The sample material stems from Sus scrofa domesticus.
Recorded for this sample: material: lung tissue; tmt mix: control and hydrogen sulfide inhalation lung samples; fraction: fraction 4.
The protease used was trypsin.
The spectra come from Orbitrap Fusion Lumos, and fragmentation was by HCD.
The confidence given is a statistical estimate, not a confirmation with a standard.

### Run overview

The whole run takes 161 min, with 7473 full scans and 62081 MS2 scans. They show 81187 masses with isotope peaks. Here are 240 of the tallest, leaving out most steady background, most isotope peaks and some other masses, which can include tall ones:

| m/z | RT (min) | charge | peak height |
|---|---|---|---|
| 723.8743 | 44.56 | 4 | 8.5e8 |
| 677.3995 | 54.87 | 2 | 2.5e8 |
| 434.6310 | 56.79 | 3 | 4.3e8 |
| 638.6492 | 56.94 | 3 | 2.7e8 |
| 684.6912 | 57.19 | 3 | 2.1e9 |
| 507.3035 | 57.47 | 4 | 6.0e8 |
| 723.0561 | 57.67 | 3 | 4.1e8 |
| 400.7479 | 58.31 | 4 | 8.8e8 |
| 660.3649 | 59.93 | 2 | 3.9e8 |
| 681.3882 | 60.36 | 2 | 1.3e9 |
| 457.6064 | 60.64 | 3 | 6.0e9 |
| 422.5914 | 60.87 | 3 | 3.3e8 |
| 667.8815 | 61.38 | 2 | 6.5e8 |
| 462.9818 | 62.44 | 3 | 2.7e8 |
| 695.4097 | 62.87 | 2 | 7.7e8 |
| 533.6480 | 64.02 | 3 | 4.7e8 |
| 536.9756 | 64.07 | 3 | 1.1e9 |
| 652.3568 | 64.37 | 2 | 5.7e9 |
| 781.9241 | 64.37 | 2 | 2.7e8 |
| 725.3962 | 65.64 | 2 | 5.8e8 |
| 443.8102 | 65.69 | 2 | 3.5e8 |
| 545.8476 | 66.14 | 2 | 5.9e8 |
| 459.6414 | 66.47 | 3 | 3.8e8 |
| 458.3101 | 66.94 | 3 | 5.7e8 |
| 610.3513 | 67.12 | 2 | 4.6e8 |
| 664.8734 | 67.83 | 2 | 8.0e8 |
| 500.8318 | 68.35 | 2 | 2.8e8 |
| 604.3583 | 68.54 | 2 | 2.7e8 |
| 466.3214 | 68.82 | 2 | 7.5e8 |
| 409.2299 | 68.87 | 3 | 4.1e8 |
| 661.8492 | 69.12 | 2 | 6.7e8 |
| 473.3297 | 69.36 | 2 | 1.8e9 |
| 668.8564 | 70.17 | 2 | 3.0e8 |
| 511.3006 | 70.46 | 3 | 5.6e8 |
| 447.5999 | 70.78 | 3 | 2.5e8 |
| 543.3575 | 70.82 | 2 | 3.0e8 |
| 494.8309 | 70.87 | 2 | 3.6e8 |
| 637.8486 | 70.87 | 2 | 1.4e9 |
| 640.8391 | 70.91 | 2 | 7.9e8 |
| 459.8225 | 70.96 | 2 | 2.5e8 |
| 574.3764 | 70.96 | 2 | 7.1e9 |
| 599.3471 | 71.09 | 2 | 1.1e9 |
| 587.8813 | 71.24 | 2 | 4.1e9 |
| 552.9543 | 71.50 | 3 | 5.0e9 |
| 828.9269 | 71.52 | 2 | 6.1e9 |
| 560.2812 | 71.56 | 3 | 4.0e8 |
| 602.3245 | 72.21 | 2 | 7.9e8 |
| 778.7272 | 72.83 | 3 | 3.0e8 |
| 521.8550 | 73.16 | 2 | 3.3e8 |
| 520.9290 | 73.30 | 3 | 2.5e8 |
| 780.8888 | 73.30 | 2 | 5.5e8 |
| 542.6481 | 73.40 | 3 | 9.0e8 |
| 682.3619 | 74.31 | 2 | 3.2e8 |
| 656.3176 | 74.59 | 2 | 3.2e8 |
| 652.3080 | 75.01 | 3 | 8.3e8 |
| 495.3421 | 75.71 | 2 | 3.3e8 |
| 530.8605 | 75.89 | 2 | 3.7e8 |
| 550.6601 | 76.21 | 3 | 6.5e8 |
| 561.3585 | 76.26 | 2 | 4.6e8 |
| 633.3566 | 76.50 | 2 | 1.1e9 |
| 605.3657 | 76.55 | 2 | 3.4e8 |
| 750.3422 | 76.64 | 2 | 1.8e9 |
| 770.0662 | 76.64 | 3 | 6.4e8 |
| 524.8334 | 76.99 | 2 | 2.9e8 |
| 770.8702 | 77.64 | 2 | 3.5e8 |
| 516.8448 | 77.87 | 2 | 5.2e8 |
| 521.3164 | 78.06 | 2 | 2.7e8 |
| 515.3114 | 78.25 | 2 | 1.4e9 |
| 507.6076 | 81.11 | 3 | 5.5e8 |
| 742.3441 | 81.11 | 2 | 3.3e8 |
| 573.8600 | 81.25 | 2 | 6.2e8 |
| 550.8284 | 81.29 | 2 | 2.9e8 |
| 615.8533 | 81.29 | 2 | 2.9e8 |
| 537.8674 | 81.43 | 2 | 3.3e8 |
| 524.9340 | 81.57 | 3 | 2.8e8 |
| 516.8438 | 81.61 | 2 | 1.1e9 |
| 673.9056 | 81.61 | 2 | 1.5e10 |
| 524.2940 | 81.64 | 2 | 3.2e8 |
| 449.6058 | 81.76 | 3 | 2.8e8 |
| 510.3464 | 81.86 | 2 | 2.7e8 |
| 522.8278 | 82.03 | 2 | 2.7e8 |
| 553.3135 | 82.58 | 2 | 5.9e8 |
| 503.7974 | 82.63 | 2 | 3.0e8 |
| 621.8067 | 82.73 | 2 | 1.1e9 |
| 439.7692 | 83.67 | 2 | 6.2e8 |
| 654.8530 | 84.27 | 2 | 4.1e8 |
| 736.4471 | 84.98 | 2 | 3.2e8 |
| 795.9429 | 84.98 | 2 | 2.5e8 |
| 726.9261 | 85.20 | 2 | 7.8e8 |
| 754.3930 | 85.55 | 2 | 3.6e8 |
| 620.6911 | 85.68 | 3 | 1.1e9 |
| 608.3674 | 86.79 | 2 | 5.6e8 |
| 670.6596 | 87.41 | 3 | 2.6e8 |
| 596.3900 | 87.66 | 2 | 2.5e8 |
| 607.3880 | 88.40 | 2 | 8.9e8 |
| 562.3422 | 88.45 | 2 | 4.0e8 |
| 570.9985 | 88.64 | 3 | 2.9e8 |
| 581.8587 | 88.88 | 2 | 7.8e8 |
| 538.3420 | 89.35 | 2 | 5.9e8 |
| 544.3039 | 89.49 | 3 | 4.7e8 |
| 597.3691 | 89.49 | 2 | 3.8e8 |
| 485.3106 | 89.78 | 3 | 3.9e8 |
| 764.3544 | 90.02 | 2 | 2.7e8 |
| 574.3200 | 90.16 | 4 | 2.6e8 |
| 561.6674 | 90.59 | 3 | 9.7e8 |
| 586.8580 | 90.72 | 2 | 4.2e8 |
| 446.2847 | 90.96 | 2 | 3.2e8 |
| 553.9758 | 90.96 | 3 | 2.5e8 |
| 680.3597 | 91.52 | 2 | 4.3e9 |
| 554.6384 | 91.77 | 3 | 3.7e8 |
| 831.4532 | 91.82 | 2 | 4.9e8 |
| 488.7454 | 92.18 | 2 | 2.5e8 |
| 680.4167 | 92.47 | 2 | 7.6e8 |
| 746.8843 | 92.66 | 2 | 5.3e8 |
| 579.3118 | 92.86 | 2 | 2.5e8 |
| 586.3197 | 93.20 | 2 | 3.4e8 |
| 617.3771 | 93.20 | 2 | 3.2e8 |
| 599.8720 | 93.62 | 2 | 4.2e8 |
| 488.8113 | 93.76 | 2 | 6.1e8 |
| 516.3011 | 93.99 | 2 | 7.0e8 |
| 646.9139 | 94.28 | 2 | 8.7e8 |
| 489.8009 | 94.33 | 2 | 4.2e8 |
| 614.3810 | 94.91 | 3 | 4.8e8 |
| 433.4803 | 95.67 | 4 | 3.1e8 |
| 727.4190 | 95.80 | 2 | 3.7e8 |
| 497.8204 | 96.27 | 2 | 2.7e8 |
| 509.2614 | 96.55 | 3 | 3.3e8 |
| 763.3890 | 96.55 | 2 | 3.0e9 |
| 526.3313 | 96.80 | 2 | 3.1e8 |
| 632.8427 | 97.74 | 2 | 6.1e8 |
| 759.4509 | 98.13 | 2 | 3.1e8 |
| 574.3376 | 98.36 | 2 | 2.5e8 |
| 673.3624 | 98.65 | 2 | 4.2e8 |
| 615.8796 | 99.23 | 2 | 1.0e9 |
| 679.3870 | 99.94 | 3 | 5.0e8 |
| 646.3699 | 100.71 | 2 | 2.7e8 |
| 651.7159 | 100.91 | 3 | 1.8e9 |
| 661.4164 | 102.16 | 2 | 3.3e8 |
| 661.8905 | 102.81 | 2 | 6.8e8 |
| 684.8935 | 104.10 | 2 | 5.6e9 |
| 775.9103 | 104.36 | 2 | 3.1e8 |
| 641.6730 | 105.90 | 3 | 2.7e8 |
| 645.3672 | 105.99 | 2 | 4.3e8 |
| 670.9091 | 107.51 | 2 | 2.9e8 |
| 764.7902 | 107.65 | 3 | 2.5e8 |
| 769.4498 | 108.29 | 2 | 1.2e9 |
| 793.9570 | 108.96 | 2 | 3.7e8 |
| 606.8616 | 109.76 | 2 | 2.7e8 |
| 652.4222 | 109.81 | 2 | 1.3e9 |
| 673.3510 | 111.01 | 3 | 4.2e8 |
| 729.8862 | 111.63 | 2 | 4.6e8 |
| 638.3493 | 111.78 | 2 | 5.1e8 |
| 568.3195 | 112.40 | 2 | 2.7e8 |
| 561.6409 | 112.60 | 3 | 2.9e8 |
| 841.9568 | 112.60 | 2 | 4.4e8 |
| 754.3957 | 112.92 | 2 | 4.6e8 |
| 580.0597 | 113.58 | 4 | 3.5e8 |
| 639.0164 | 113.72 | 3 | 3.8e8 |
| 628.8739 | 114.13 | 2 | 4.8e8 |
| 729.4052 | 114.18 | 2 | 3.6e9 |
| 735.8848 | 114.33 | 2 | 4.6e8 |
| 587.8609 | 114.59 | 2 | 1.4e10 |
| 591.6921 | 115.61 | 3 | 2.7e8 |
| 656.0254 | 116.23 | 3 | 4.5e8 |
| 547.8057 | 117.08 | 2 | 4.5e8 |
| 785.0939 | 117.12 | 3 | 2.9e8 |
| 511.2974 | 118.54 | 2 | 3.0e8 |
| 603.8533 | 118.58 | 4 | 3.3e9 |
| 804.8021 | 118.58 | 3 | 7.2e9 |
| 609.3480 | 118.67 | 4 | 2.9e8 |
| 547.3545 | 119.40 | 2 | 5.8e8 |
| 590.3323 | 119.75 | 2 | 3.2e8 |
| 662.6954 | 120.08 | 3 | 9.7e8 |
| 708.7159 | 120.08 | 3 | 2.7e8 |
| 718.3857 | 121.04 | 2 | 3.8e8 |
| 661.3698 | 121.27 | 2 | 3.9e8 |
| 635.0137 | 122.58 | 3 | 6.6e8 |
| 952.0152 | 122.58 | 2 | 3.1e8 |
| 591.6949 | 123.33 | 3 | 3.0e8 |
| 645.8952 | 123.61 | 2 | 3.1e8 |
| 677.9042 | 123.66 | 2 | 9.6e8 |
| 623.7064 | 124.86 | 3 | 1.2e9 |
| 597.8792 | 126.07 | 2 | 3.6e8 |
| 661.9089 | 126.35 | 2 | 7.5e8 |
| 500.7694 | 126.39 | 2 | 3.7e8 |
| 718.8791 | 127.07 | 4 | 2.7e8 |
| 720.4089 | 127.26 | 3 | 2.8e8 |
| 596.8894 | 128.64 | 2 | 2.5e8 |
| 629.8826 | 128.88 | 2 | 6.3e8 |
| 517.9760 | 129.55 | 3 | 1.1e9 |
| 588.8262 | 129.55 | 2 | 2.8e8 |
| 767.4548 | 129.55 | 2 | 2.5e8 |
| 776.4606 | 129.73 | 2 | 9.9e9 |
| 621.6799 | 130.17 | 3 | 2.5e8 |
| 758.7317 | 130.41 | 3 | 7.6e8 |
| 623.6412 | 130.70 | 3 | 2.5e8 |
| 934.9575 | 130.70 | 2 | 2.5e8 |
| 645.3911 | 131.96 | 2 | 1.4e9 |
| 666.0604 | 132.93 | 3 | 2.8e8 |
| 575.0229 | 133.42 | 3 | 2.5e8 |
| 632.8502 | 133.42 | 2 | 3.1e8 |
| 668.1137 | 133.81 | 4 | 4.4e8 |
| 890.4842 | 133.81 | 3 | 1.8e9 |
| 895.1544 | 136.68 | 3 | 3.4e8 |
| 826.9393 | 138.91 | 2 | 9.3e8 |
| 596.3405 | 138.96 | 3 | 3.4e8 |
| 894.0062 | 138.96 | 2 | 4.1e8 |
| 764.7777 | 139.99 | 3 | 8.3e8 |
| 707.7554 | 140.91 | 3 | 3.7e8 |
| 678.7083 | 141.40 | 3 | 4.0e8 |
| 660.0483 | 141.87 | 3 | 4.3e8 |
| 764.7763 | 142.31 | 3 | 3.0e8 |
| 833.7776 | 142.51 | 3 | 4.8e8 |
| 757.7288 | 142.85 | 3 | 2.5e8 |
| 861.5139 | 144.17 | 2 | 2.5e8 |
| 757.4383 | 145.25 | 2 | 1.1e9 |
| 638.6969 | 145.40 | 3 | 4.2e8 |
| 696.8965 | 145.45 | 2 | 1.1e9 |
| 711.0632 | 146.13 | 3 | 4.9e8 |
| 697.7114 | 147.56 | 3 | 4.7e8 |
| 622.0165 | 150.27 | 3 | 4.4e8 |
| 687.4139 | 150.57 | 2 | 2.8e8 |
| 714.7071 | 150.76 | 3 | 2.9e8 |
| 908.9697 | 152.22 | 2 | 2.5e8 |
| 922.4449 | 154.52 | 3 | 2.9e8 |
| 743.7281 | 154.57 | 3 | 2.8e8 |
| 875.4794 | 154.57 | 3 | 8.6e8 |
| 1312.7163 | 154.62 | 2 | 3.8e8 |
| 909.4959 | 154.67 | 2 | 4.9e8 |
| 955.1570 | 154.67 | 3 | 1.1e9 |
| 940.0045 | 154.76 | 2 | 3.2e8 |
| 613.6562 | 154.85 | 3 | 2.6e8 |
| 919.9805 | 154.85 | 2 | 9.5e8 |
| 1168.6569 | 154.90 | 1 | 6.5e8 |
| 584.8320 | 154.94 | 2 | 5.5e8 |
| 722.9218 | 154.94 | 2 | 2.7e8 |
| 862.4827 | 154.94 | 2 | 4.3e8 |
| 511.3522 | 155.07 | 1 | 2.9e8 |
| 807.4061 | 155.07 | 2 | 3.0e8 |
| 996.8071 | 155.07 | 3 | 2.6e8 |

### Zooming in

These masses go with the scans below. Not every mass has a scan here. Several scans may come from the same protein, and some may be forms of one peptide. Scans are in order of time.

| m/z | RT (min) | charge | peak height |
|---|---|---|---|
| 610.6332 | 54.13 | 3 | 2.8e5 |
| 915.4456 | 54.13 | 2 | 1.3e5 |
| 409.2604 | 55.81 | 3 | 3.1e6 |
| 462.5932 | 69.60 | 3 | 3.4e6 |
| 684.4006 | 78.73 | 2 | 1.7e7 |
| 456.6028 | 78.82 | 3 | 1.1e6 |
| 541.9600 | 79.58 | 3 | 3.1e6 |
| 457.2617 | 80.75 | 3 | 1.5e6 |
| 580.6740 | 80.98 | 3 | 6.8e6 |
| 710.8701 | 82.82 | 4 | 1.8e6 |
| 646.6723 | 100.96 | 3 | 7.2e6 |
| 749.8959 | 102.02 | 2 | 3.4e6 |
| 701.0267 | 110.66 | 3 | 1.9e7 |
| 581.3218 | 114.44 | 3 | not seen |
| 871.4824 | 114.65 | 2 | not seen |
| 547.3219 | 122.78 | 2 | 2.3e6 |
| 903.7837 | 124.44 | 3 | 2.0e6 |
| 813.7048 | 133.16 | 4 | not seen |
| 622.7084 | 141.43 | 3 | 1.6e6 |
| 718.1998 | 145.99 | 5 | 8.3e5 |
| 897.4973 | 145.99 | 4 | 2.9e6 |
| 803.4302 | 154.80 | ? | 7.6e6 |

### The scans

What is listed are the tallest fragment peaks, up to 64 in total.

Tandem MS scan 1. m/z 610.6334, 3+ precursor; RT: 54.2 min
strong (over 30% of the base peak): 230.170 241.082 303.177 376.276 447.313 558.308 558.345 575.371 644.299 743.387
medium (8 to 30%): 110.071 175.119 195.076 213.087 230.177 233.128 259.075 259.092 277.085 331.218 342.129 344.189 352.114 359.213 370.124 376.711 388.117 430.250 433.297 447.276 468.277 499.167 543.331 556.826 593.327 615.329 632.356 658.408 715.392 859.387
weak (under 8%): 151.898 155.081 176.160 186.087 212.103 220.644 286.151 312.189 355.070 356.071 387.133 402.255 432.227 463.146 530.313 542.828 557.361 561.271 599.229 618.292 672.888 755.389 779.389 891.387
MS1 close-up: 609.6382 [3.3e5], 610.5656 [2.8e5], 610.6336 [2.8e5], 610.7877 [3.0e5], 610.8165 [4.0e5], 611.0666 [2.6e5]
Matched peaks:
y1 +R	175.119
y2 +Q	303.177
y5 +PED	644.299
y7 +SQ	859.387
b1 +(tmt)-E	359.213
b2 +A	430.250
b3 +Q	558.308
b4 +G	615.329
b5 +Q	743.387
y2-NH3	286.151
a1	331.218
a2	402.255
a3	530.313
a5	715.392
internal PED	342.129
whole tag	230.170
Candidate: (tmt)-EAQGQLDSQPEDQR
Estimated probability: 0.99
Source protein: Pleckstrin homology-like domain family B member 3 (A0A4X1W4Q6)

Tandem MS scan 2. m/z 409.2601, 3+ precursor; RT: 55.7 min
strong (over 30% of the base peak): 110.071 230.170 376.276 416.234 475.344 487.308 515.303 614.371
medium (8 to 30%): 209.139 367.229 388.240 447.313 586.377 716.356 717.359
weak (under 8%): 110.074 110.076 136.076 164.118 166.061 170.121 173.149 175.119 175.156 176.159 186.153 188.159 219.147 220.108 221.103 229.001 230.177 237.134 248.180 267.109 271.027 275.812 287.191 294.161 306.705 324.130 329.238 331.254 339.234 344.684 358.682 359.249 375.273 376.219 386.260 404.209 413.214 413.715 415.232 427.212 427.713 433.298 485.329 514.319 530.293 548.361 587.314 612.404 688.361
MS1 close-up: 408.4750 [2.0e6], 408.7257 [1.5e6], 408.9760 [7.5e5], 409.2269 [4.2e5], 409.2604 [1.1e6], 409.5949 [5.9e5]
Matched peaks:
y1 +K(tmt)	376.276
y2 +V	475.344
y3 +H	612.404
y3^2	306.705
b1 +(tmt)-G	287.191
b2 +E	416.234
b3 +V	515.303
b4 +V	614.371
b5^2 +H	376.219
y1-NH3	359.249
a2	388.240
a3	487.308
a4	586.377
internal VH-CO	209.139
internal VH	237.134
H immonium	110.071
whole tag	230.170
Candidate: (tmt)-GEVVHVK(tmt)
Estimated probability: 0.99
Source protein: inorganic diphosphatase (A0A8D1ZSH8)

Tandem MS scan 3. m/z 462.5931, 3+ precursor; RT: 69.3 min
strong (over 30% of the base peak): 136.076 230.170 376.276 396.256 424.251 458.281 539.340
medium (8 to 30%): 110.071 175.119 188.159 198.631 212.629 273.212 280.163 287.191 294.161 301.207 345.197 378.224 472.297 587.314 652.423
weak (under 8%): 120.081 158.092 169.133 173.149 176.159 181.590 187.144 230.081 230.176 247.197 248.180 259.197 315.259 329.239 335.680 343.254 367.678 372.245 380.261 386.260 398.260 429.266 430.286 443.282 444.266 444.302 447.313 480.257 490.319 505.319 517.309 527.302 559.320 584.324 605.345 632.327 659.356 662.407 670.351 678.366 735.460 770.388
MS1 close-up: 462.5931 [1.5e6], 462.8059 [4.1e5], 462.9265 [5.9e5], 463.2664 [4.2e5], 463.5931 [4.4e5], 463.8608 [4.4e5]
Matched peaks:
y1 +K(tmt)	376.276
y2 +Y	539.340
y3 +L	652.423
b1 +(tmt)-G	287.191
b2 +H	424.251
b2^2	212.629
b3 +Y	587.314
b3^2	294.161
b4^2 +M(ox)	367.678
y4-CH4SO	735.460
b4-CH4SO	670.351
a1	259.197
a2	396.256
a3	559.320
H immonium	110.071
Y immonium	136.076
whole tag	230.170
Candidate: (tmt)-GHYM(ox)LYK(tmt)
Estimated probability: 0.99
Source protein: Integrin beta (ITGB5, A0A023I2Y2)

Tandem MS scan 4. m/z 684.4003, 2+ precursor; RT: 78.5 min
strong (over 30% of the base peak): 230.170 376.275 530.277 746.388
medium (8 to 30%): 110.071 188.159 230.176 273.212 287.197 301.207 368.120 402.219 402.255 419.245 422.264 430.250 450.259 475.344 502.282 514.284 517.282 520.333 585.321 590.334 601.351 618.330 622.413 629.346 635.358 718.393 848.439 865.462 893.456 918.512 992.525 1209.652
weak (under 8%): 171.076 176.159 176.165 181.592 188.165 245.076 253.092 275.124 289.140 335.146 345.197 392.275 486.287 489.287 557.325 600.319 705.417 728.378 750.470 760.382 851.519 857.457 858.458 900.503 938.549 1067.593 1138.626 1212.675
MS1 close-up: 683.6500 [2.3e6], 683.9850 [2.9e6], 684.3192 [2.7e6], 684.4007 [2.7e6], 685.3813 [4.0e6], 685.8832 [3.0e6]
Matched peaks:
y1 +K(tmt)	376.275
y2 +V	475.344
y3 +F	622.413
y4 +Q	750.470
y5 +T	851.519
y6 +S	938.549
y7 +E	1067.593
b1 +(tmt)-A	301.207
b2 +E	430.250
b3 +S	517.282
b4 +T	618.330
b5 +Q	746.388
b6 +F	893.456
b7 +V	992.525
b4-H2O	600.319
b5-H2O	728.378
a1	273.212
a2	402.255
a3	489.287
a4	590.334
a5	718.393
a6	865.462
whole tag	230.170
Candidate: (tmt)-AESTQFVK(tmt)
Estimated probability: 0.99
Source protein: Heme oxygenase 1 (HMOX2, A0A8D0R7G6)

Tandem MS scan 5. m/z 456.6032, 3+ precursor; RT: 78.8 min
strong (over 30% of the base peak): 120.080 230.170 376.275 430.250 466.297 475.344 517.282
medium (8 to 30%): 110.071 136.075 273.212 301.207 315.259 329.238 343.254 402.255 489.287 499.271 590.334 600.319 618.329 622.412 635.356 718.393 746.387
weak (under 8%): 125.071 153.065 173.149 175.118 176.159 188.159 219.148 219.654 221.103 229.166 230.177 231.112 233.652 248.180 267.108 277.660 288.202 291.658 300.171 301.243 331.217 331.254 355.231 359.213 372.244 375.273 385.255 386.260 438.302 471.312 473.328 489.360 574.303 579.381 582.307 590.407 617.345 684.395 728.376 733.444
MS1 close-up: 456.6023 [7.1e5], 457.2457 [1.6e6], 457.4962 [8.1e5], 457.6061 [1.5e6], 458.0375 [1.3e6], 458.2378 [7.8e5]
Same neutral mass as scan 4, in a different charge state and at about the same time. Recurring here: scan 4's b1, b2, b3, b4, b5, y1, y2 and y3.
Matched peaks:
y1 +K(tmt)	376.275
y2 +V	475.344
y3 +F	622.412
b1 +(tmt)-A	301.207
b2 +E	430.250
b3 +S	517.282
b4 +T	618.329
b5 +Q	746.387
y4-NH3	733.444
b3-H2O	499.271
b4-H2O	600.319
b5-H2O	728.376
a1	273.212
a2	402.255
a3	489.287
a4	590.334
a5	718.393
prec^2	684.395
F immonium	120.080
whole tag	230.170
Candidate: (tmt)-AESTQFVK(tmt)
Estimated probability: 0.99
Source protein: Heme oxygenase 1 (HMOX2, A0A8D0R7G6)

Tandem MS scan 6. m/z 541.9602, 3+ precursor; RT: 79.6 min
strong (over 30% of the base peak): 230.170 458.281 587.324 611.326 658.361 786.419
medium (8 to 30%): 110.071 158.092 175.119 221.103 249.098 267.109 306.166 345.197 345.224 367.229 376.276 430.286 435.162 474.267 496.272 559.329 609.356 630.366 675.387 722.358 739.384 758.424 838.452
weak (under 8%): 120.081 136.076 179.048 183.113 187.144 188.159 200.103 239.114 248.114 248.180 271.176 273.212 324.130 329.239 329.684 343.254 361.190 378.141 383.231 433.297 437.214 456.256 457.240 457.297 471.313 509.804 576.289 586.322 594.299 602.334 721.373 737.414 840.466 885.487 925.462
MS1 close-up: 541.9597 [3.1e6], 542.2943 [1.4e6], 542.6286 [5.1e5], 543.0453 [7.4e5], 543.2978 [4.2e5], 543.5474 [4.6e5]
Matched peaks:
y1 +R	175.119
y3 +GL	345.224
y4 +E	474.267
y5 +H	611.326
y5^2	306.166
y6 +Q	739.384
y7 +V	838.452
b1 +(tmt)-D	345.197
b2 +I	458.281
b3 +E	587.324
b4 +A	658.361
b5 +Q	786.419
b6 +V	885.487
y1-NH3	158.092
y2-NH3	271.176
y4-H2O	456.256
y4-NH3	457.240
y5-NH3	594.299
y6-H2O	721.373
y6-NH3	722.358
y6-H2O^2	361.190
a2	430.286
a3	559.329
a4	630.366
a5	758.424
internal AQ	200.103
internal HE-CO	239.114
internal HE-H2O	249.098
internal HE	267.109
internal HEG	324.130
internal HEGL	437.214
H immonium	110.071
whole tag	230.170
Candidate: (tmt)-DIEAQVQHEGLR
Estimated probability: 0.99
Source protein: GDH/6PGL endoplasmic bifunctional protein (A0A8D1M2Y9)

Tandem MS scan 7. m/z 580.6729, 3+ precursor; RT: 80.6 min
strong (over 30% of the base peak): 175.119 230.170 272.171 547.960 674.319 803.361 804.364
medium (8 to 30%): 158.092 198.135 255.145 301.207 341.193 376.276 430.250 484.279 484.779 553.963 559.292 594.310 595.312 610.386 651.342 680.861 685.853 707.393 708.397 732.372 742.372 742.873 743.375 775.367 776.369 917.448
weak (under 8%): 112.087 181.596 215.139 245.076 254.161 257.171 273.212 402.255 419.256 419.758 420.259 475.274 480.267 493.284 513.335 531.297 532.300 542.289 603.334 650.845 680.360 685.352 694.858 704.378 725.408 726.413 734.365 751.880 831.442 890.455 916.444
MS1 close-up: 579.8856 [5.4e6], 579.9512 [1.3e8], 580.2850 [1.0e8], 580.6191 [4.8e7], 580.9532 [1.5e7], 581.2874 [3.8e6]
Matched peaks:
y1 +K(tmt)	376.276
y2 +H	513.335
y2^2	257.171
y3 +P	610.386
b4	603.334
b5 +E	732.372
b6 +V	831.442
a5	704.378
whole tag	230.170
Candidate: (tmt)-TSQGEVISVPHK(tmt)
Estimated probability: 0.60
Source protein: Metaxin-1 (MTX1, Q27HK4), if the peptide is right

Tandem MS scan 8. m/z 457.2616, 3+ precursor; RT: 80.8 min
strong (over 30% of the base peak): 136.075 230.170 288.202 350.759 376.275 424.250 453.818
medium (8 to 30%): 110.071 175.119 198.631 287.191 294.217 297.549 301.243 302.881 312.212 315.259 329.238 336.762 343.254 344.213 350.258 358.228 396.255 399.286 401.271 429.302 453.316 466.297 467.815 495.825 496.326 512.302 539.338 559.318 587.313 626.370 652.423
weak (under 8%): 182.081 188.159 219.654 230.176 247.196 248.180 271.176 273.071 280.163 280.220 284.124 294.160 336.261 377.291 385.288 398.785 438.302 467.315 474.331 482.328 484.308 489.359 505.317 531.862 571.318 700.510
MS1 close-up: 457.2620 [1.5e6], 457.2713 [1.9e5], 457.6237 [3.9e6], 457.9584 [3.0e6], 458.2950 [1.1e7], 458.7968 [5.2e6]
Compared with scan 3, the neutral mass is about 15.99 Da lighter. Recurring here: scan 3's b1, b2, b3, b3^2, y1, y2 and y3.
Matched peaks:
y1 +K(tmt)	376.275
y2 +Y	539.338
y3 +L	652.423
b1 +(tmt)-G	287.191
b2 +H	424.250
b3 +Y	587.313
b3^2	294.160
a2	396.255
a3	559.318
H immonium	110.071
Y immonium	136.075
whole tag	230.170
Candidate: (tmt)-GHYMLYK(tmt)
Estimated probability: 0.99
Source protein: Integrin beta (ITGB5, A0A023I2Y2)

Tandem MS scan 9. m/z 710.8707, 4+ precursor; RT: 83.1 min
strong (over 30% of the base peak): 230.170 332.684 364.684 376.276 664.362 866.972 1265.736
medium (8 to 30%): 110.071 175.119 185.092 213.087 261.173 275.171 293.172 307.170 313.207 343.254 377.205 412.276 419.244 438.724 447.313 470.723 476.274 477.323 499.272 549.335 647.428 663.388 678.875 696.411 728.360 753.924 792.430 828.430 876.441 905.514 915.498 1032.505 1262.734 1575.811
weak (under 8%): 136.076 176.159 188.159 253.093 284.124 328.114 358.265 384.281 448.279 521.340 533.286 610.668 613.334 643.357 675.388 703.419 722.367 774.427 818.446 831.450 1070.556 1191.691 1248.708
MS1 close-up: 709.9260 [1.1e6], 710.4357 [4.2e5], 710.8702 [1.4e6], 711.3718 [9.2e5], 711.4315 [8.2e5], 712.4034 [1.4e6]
Matched peaks:
y1 +K(tmt)	376.276
y2 +A	447.313
y4 +SE	663.388
y5 +E	792.430
y6 +L	905.514
y8^2 +K(tmt)E	696.411
y9^2 +D	753.924
y10^2 +E	818.446
y11^2 +P	866.972
y12^2 +P	915.498
y12^3	610.668
b1 +(tmt)-M(ox)	377.205
b2 +V	476.274
b3 +H	613.334
b3^2	307.170
b4 +D	728.360
b4^2	364.684
b6^2 +PD	470.723
y1-H2O	358.265
b2-CH4SO	412.276
b3-CH4SO	549.335
b4-CH4SO	664.362
b6-CH4SO	876.441
a2	448.279
internal PDA	284.124
internal DPD	328.114
internal PEDK(tmt)E	828.430
H immonium	110.071
whole tag	230.170
Candidate: (tmt)-M(ox)VHDPDAPPEDK(tmt)ELESEAK(tmt)
Estimated probability: 0.99
Source protein: Phosphatidate cytidylyltransferase (CDS2, A0A8D1SE74)

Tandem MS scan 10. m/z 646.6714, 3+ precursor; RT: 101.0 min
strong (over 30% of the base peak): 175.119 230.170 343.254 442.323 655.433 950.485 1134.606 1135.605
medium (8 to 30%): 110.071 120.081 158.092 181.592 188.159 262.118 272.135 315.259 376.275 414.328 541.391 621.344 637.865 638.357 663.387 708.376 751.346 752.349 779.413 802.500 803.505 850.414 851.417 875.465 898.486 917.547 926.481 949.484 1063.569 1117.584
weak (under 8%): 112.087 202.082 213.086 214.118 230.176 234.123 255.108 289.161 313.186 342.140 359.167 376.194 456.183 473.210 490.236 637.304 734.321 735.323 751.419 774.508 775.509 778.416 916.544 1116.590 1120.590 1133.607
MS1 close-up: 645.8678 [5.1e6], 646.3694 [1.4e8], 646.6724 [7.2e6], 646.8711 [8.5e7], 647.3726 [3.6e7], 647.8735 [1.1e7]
Matched peaks:
y1 +K(tmt)	376.275
y4 +TGE	663.387
y5 +D	778.416
y6 +P	875.465
b1 +(tmt)-I	343.254
b3 +YD	621.344
b4 +S	708.376
b5 +A	779.413
b6 +F	926.481
a1	315.259
a5	751.419
a6	898.486
H immonium	110.071
F immonium	120.081
whole tag	230.170
Candidate: (tmt)-IYDSAFHPDTGEK(tmt)
Estimated probability: 0.60
Not ruled out: (tmt)-LYDSAFHPDTGEK(tmt) [0.35]
Source protein: Sideroflexin-1 (SFXN1, A5A761)
Probable second peptide in the scan: (tmt)-LVVNFNSNR (2+, m/z 646.37): y1 175.119, y2 289.161, y3 376.194, b2 442.323, y4 490.236, b3 541.391, y5 637.304, b4 655.433, y6 751.346, b5 802.500, y7 850.414, b6 916.544, y8 949.484

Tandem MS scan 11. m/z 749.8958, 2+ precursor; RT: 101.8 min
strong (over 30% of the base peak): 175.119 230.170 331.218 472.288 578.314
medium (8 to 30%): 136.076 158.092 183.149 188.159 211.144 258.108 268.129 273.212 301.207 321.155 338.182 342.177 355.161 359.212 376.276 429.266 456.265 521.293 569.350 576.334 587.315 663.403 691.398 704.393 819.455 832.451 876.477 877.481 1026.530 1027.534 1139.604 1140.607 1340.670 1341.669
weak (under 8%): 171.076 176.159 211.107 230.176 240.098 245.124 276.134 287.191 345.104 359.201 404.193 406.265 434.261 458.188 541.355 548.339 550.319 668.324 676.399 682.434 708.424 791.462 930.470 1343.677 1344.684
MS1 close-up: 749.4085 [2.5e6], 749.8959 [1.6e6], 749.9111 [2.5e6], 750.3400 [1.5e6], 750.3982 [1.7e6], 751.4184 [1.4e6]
Matched peaks:
y1 +R	175.119
y2 +Y	338.182
b1 +(tmt)-A	301.207
b2 +Q	429.266
b3 +F	576.334
b4 +Q	704.393
b5 +Q	832.451
y1-NH3	158.092
y2-NH3	321.155
a1	273.212
a3	548.339
a4	676.399
internal QFQ	404.193
Y immonium	136.076
whole tag	230.170
Candidate: (tmt)-AQFQQLSEYR
Estimated probability: 0.99
Source protein: GDH/6PGL endoplasmic bifunctional protein (A0A8D1M2Y9)
Probable second peptide in the scan: (tmt)-EPILNDDLPSR (2+, m/z 749.41): y3 359.201, b2 456.265, y4 472.288, b3 569.350, y5 587.315, b4 682.434, b7 1026.530, y10 1139.604

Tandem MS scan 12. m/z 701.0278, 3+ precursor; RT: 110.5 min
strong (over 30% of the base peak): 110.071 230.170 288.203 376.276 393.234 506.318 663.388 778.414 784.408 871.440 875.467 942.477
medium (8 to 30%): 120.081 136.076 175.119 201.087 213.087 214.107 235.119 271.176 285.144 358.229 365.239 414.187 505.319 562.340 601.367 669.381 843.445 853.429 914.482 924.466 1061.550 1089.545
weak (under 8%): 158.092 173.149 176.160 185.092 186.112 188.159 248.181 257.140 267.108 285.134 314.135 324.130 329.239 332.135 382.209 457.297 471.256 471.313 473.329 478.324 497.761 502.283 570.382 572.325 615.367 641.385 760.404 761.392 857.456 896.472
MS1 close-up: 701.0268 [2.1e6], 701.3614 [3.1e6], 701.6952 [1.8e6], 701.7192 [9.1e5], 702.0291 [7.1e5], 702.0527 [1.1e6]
Matched peaks:
y1 +K(tmt)	376.276
y2 +E	505.319
y3 +G	562.340
y4 +T	663.388
y5 +D	778.414
y6 +P	875.467
b1 +(tmt)-Y	393.234
b2 +I	506.318
b3 +Y	669.381
b4 +D	784.408
b5 +S	871.440
b6 +A	942.477
b7 +F	1089.545
y5-H2O	760.404
y5-NH3	761.392
y6-H2O	857.456
y7-H2O^2	497.761
b5-H2O	853.429
b6-H2O	924.466
a1	365.239
a2	478.324
a3	641.385
a5	843.445
a6	914.482
a7	1061.550
internal PD-CO	185.092
internal PD	213.087
internal HP	235.119
internal FH-CO	257.140
internal FH	285.134
internal PDT	314.135
H immonium	110.071
F immonium	120.081
Y immonium	136.076
whole tag	230.170
Candidate: (tmt)-YIYDSAFHPDTGEK(tmt)
Estimated probability: 0.99
Source protein: Sideroflexin-1 (SFXN1, A5A761)

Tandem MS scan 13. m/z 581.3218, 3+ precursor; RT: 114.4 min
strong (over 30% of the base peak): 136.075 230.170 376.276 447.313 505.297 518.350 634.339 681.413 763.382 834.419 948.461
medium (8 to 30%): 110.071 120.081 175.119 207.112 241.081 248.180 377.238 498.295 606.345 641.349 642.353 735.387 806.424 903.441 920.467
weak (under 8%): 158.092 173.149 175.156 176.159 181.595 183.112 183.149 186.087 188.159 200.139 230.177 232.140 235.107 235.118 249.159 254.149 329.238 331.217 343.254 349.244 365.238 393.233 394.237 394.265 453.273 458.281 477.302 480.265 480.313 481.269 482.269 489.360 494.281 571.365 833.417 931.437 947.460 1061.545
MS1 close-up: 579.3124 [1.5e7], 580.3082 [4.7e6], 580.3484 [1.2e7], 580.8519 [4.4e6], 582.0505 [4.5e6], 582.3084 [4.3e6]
Matched peaks:
y1 +K(tmt)	376.276
y2 +A	447.313
y3 +A	518.350
y4 +Y	681.413
b1 +(tmt)-F	377.238
b2 +Q	505.297
b3 +E	634.339
b4 +E	763.382
b5 +A	834.419
b6 +N	948.461
b7 +L	1061.545
b6-NH3	931.437
a1	349.244
a2	477.302
a3	606.345
a4	735.387
a5	806.424
a6	920.467
internal AN-CO	158.092
internal AN	186.087
internal YA-CO	207.112
internal YA	235.107
F immonium	120.081
Y immonium	136.075
whole tag	230.170
Candidate: (tmt)-FQEEANLYAAK(tmt)
Estimated probability: 0.50
Not ruled out: (tmt)-FQEEANIYAAK(tmt) [0.50]
Source protein: PBX homeobox 3 (PBX3, A0A8D0NX02)

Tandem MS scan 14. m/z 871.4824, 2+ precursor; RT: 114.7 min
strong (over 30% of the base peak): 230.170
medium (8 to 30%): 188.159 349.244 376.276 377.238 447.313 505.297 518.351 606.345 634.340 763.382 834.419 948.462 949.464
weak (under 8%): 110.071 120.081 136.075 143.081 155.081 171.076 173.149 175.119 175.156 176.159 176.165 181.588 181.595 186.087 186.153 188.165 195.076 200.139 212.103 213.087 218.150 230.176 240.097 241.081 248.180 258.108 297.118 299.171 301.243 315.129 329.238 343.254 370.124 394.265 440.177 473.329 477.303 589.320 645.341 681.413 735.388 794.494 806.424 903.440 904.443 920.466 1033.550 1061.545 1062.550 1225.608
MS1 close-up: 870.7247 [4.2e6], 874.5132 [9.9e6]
Matched peaks:
y1 +K(tmt)	376.276
y2 +A	447.313
y3 +A	518.351
y4 +Y	681.413
y5 +L	794.494
b1 +(tmt)-F	377.238
b2 +Q	505.297
b3 +E	634.340
b4 +E	763.382
b5 +A	834.419
b6 +N	948.462
b7 +L	1061.545
a1	349.244
a2	477.303
a3	606.345
a4	735.388
a5	806.424
a6	920.466
a7	1033.550
internal AA	143.081
internal AN	186.087
internal QE-H2O	240.097
internal QE	258.108
internal EAN-H2O	297.118
internal ANL	299.171
internal EAN	315.129
F immonium	120.081
Y immonium	136.075
whole tag	230.170
b6 iso1	949.464
Candidate: (tmt)-FQEEANLYAAK(tmt)
Estimated probability: 0.50
Not ruled out: (tmt)-FQEEANIYAAK(tmt) [0.50]
Source protein: PBX homeobox 3 (PBX3, A0A8D0NX02)

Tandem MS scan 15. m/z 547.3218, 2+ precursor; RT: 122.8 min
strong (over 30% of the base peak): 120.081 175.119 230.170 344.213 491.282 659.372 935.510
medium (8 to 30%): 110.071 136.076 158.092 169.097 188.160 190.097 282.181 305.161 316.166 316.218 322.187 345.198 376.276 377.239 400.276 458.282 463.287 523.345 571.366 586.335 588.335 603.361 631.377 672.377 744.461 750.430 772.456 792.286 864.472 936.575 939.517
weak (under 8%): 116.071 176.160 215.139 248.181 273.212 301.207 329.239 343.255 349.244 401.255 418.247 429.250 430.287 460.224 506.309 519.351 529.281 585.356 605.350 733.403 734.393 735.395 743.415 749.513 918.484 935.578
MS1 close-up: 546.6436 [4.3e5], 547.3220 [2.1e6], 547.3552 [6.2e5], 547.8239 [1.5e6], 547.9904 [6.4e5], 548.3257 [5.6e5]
Matched peaks:
y1 +R	175.119
y2 +F	322.187
y4 +AI	506.309
y5 +P	603.361
y6 +F	750.430
b1 +(tmt)-N	344.213
b2 +F	491.282
b3 +P	588.335
b4 +A	659.372
b5 +I	772.456
y1-NH3	158.092
y2-NH3	305.161
y3-NH3	418.247
y5-NH3	586.335
y6-NH3	733.403
a1	316.218
a2	463.287
a4	631.377
a5	744.461
internal PA	169.097
internal PAI	282.181
internal FPA	316.166
internal FPAI	429.250
F immonium	120.081
whole tag	230.170
Candidate: (tmt)-NFPAIFR
Estimated probability: 0.99
Source protein: tRNA (guanine-N(7)-)-methyltransferase (METTL1, A0A0B8RTG9)

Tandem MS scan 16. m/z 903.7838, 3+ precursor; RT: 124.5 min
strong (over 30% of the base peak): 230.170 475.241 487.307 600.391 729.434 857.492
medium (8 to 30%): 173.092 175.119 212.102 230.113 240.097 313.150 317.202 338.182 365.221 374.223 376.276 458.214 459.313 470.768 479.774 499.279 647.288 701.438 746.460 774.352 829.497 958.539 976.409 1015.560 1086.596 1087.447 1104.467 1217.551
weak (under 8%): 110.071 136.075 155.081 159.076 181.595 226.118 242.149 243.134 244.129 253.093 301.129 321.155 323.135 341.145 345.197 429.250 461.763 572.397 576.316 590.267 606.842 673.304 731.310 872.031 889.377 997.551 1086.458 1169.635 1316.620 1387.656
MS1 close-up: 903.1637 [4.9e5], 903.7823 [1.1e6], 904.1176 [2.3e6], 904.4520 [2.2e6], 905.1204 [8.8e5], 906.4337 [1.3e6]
Matched peaks:
y1 +R	175.119
y2 +Y	338.182
y3 +H	475.241
y4 +D	590.267
b1 +(tmt)-S	317.202
b2 +G	374.223
b3 +I	487.307
b4 +L	600.391
b5 +E	729.434
b6 +Q	857.492
b7 +T	958.539
b8 +G	1015.560
b9 +A	1086.596
y2-NH3	321.155
y3-NH3	458.214
y5-CH4SO	673.304
y6-CH4SO	774.352
y7-CH4SO	889.377
y8-CH4SO	976.409
y9-CH4SO	1104.467
y10-CH4SO	1217.551
y11-CH4SO	1316.620
y12-CH4SO	1387.656
b8-H2O	997.551
b10-H2O	1169.635
a3	459.313
a4	572.397
a5	701.438
a6	829.497
internal AT-H2O	155.081
internal TG	159.076
internal AT	173.092
internal QT-H2O	212.102
internal ATA-H2O	226.118
internal QT	230.113
internal LQ	242.149
internal LE	243.134
internal ATA	244.129
internal DH	253.093
internal HY	301.129
H immonium	110.071
Y immonium	136.075
whole tag	230.170
Candidate: (tmt)-SGILEQTGATAAVLQSDTM(ox)DHYR
Estimated probability: 0.99
Source protein: FGF1 intracellular binding protein (FIBP, A0A8D1N8G3)

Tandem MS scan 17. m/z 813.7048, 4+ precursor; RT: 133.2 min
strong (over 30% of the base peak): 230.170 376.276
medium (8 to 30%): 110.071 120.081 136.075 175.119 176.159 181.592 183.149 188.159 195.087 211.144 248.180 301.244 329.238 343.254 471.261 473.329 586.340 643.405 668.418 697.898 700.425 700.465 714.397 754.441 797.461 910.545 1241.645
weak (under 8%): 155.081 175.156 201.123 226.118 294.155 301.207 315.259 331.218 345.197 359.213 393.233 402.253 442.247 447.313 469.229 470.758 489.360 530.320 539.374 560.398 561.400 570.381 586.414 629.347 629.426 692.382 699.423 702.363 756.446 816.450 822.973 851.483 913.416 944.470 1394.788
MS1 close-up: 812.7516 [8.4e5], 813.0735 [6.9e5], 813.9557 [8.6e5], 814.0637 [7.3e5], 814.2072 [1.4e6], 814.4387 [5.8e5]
Matched peaks:
y1 +K(tmt)	376.276
y9	1394.788
y9^2	697.898
y10^2 +L	754.441
y11^2 +H	822.973
y12^2 +G	851.483
b1 +(tmt)-V	329.238
b3 +PL	539.374
b4 +E	668.418
b5 +E	797.461
b6 +L	910.545
b9 +SED	1241.645
a1	301.244
internal VGH	294.155
internal PLEE	469.229
H immonium	110.071
whole tag	230.170
Candidate: (tmt)-VPLEELSEDPIVGHLGTSTEEGK(tmt)K(tmt)
Estimated probability: 0.90
Source protein: tRNA (guanine-N(7)-)-methyltransferase (METTL1, A0A0B8RTG9)

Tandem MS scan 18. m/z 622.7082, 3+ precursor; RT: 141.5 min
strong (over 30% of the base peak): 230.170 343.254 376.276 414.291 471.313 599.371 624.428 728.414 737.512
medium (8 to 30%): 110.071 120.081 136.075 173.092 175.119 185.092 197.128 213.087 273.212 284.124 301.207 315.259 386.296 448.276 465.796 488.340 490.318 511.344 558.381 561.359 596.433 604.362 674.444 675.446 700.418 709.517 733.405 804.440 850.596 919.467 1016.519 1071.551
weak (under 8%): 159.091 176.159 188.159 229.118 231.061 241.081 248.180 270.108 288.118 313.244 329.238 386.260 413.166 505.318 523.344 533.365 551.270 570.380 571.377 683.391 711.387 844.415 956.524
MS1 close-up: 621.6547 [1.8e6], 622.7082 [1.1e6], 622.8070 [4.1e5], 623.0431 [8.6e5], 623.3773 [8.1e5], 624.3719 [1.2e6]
Matched peaks:
y1 +K(tmt)	376.276
y2 +N	490.318
y3 +N	604.362
y4 +E	733.405
y5 +A	804.440
y6 +D	919.467
y7 +P	1016.519
b1 +(tmt)-A	301.207
b2 +L	414.291
b3 +P	511.344
b4 +L	624.428
b5 +L	737.512
b6 +L	850.596
a1	273.212
a2	386.296
a4	596.433
a5	709.517
internal PDA	284.124
internal PDAE	413.166
whole tag	230.170
Candidate: (tmt)-ALPLLLPDAENNK(tmt)
Estimated probability: 0.99
Source protein: Caspase recruitment domain-containing protein 6 (A0A480IZP3)

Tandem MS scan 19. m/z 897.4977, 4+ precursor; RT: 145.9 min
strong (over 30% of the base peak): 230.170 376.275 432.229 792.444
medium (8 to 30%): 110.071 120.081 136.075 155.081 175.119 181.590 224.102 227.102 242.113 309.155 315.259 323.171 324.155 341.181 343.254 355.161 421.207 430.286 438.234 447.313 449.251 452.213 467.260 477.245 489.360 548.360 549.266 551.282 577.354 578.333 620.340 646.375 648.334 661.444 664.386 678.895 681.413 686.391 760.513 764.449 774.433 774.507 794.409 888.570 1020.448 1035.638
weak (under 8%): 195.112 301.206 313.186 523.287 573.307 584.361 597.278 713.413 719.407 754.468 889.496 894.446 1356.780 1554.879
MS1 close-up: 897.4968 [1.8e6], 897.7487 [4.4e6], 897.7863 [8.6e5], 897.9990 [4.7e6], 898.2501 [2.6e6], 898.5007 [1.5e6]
Matched peaks:
y1 +K(tmt)	376.275
y2 +A	447.313
y3 +T	548.360
y4 +L	661.444
y5 +V	760.513
y6 +Q	888.570
y7 +F	1035.638
y10 +PSH	1356.780
y10^2	678.895
y12 +PT	1554.879
b1 +(tmt)-L	343.254
b2 +S	430.286
b3 +F	577.354
b4 +S	664.386
b5 +Q	792.444
b6 +P	889.496
y8-NH3^2	578.333
b4-H2O	646.375
b5-H2O	774.433
a1	315.259
a5	764.449
internal PG	155.081
internal PP	195.112
internal PGS-H2O	224.102
internal PE	227.102
internal PGS	242.113
internal PGPG	309.155
internal QPP	323.171
internal PPE	324.155
internal PGSV	341.181
internal PEQ	355.161
internal PPPE	421.207
internal PGSVP	438.234
internal PPEQ	452.213
internal PPPEQ	549.266
internal PPEQV	551.282
internal PSHFQ	597.278
internal PPPEQV	648.334
H immonium	110.071
F immonium	120.081
whole tag	230.170
Candidate: (tmt)-LSFSQPPPEQVVPGPGSVPTPSHFQVLTAK(tmt)
Estimated probability: 0.99
Source protein: GDH/6PGL endoplasmic bifunctional protein (A0A8D1M2Y9)

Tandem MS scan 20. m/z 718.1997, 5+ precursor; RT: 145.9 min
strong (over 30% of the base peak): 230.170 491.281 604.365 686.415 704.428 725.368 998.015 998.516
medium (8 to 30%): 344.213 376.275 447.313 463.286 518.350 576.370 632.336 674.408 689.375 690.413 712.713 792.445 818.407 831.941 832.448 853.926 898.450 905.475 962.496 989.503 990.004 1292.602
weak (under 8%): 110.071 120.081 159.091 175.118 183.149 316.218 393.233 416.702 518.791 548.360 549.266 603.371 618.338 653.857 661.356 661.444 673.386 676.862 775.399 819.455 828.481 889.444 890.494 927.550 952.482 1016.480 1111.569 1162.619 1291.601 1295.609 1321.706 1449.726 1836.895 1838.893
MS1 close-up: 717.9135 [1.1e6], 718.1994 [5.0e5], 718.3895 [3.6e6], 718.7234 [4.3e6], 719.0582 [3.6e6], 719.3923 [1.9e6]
Same neutral mass as scan 19, in a different charge state and at about the same time. Recurring here: that scan's b5, y1, y2, y3 and y4.
Matched peaks:
y1 +K(tmt)	376.275
y2 +A	447.313
y3 +T	548.360
y4 +L	661.444
b5	792.445
y15-H2O^2	890.494
H immonium	110.071
F immonium	120.081
whole tag	230.170
Candidate: (tmt)-LSFSQPPPEQVVPGPGSVPTPSHFQVLTAK(tmt)
Estimated probability: 0.60
Source protein: GDH/6PGL endoplasmic bifunctional protein (A0A8D1M2Y9), if the peptide is right

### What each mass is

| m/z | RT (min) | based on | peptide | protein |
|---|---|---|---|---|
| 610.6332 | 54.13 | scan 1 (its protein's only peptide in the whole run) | (tmt)-EAQGQLDSQPEDQR | Pleckstrin homology-like domain family B member 3 (A0A4X1W4Q6) (rests on one peptide) |
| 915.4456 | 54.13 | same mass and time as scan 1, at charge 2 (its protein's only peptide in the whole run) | (tmt)-EAQGQLDSQPEDQR | Pleckstrin homology-like domain family B member 3 (A0A4X1W4Q6) (rests on one peptide) |
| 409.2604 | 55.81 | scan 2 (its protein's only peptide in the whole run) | (tmt)-GEVVHVK(tmt) | inorganic diphosphatase (A0A8D1ZSH8) (rests on one peptide) |
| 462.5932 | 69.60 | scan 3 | (tmt)-GHYM(ox)LYK(tmt) | ITGB5 |
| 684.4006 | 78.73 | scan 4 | (tmt)-AESTQFVK(tmt) | HMOX2 |
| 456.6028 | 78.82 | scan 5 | (tmt)-AESTQFVK(tmt) | HMOX2 |
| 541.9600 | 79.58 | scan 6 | (tmt)-DIEAQVQHEGLR | GDH/6PGL endoplasmic bifunctional protein (A0A8D1M2Y9) |
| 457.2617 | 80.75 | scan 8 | (tmt)-GHYMLYK(tmt) | ITGB5 |
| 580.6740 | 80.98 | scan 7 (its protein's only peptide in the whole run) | (tmt)-TSQGEVISVPHK(tmt) (uncertain) | MTX1, if the peptide is right (rests on one peptide) |
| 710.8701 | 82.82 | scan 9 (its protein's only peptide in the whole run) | (tmt)-M(ox)VHDPDAPPEDK(tmt)ELESEAK(tmt) | CDS2 (rests on one peptide) |
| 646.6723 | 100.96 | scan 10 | (tmt)-IYDSAFHPDTGEK(tmt) (I or L uncertain) | SFXN1 |
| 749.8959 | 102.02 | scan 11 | (tmt)-AQFQQLSEYR | GDH/6PGL endoplasmic bifunctional protein (A0A8D1M2Y9) |
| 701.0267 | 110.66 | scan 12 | (tmt)-YIYDSAFHPDTGEK(tmt) | SFXN1 |
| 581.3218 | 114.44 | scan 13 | (tmt)-FQEEANLYAAK(tmt) (I or L uncertain) | PBX3 |
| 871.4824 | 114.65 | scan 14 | (tmt)-FQEEANLYAAK(tmt) (I or L uncertain) | PBX3 |
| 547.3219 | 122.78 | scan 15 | (tmt)-NFPAIFR | METTL1 |
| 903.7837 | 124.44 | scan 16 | (tmt)-SGILEQTGATAAVLQSDTM(ox)DHYR | FIBP |
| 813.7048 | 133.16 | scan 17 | (tmt)-VPLEELSEDPIVGHLGTSTEEGK(tmt)K(tmt) | METTL1 |
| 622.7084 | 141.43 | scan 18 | (tmt)-ALPLLLPDAENNK(tmt) | Caspase recruitment domain-containing protein 6 (A0A480IZP3) |
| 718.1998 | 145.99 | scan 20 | (tmt)-LSFSQPPPEQVVPGPGSVPTPSHFQVLTAK(tmt) (uncertain) | GDH/6PGL endoplasmic bifunctional protein (A0A8D1M2Y9), if the peptide is right |
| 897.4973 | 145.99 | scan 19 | (tmt)-LSFSQPPPEQVVPGPGSVPTPSHFQVLTAK(tmt) | GDH/6PGL endoplasmic bifunctional protein (A0A8D1M2Y9) |
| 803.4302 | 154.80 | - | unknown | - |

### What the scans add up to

- Scans 6, 11 and 19: 3 peptides of GDH/6PGL endoplasmic bifunctional protein (A0A8D1M2Y9). These scans cover residues 120-129, 143-154 and 541-570 of its 812 residues. Scan 20 may belong here too.
- Scans 10 and 12: 2 peptides of Sideroflexin-1 (SFXN1, A5A761). These scans cover residues 73-86 of its 322 residues.
- Scans 15 and 17: 2 peptides of tRNA (guanine-N(7)-)-methyltransferase (METTL1, A0A0B8RTG9). These scans cover residues 221-244 and 252-258 of its 277 residues.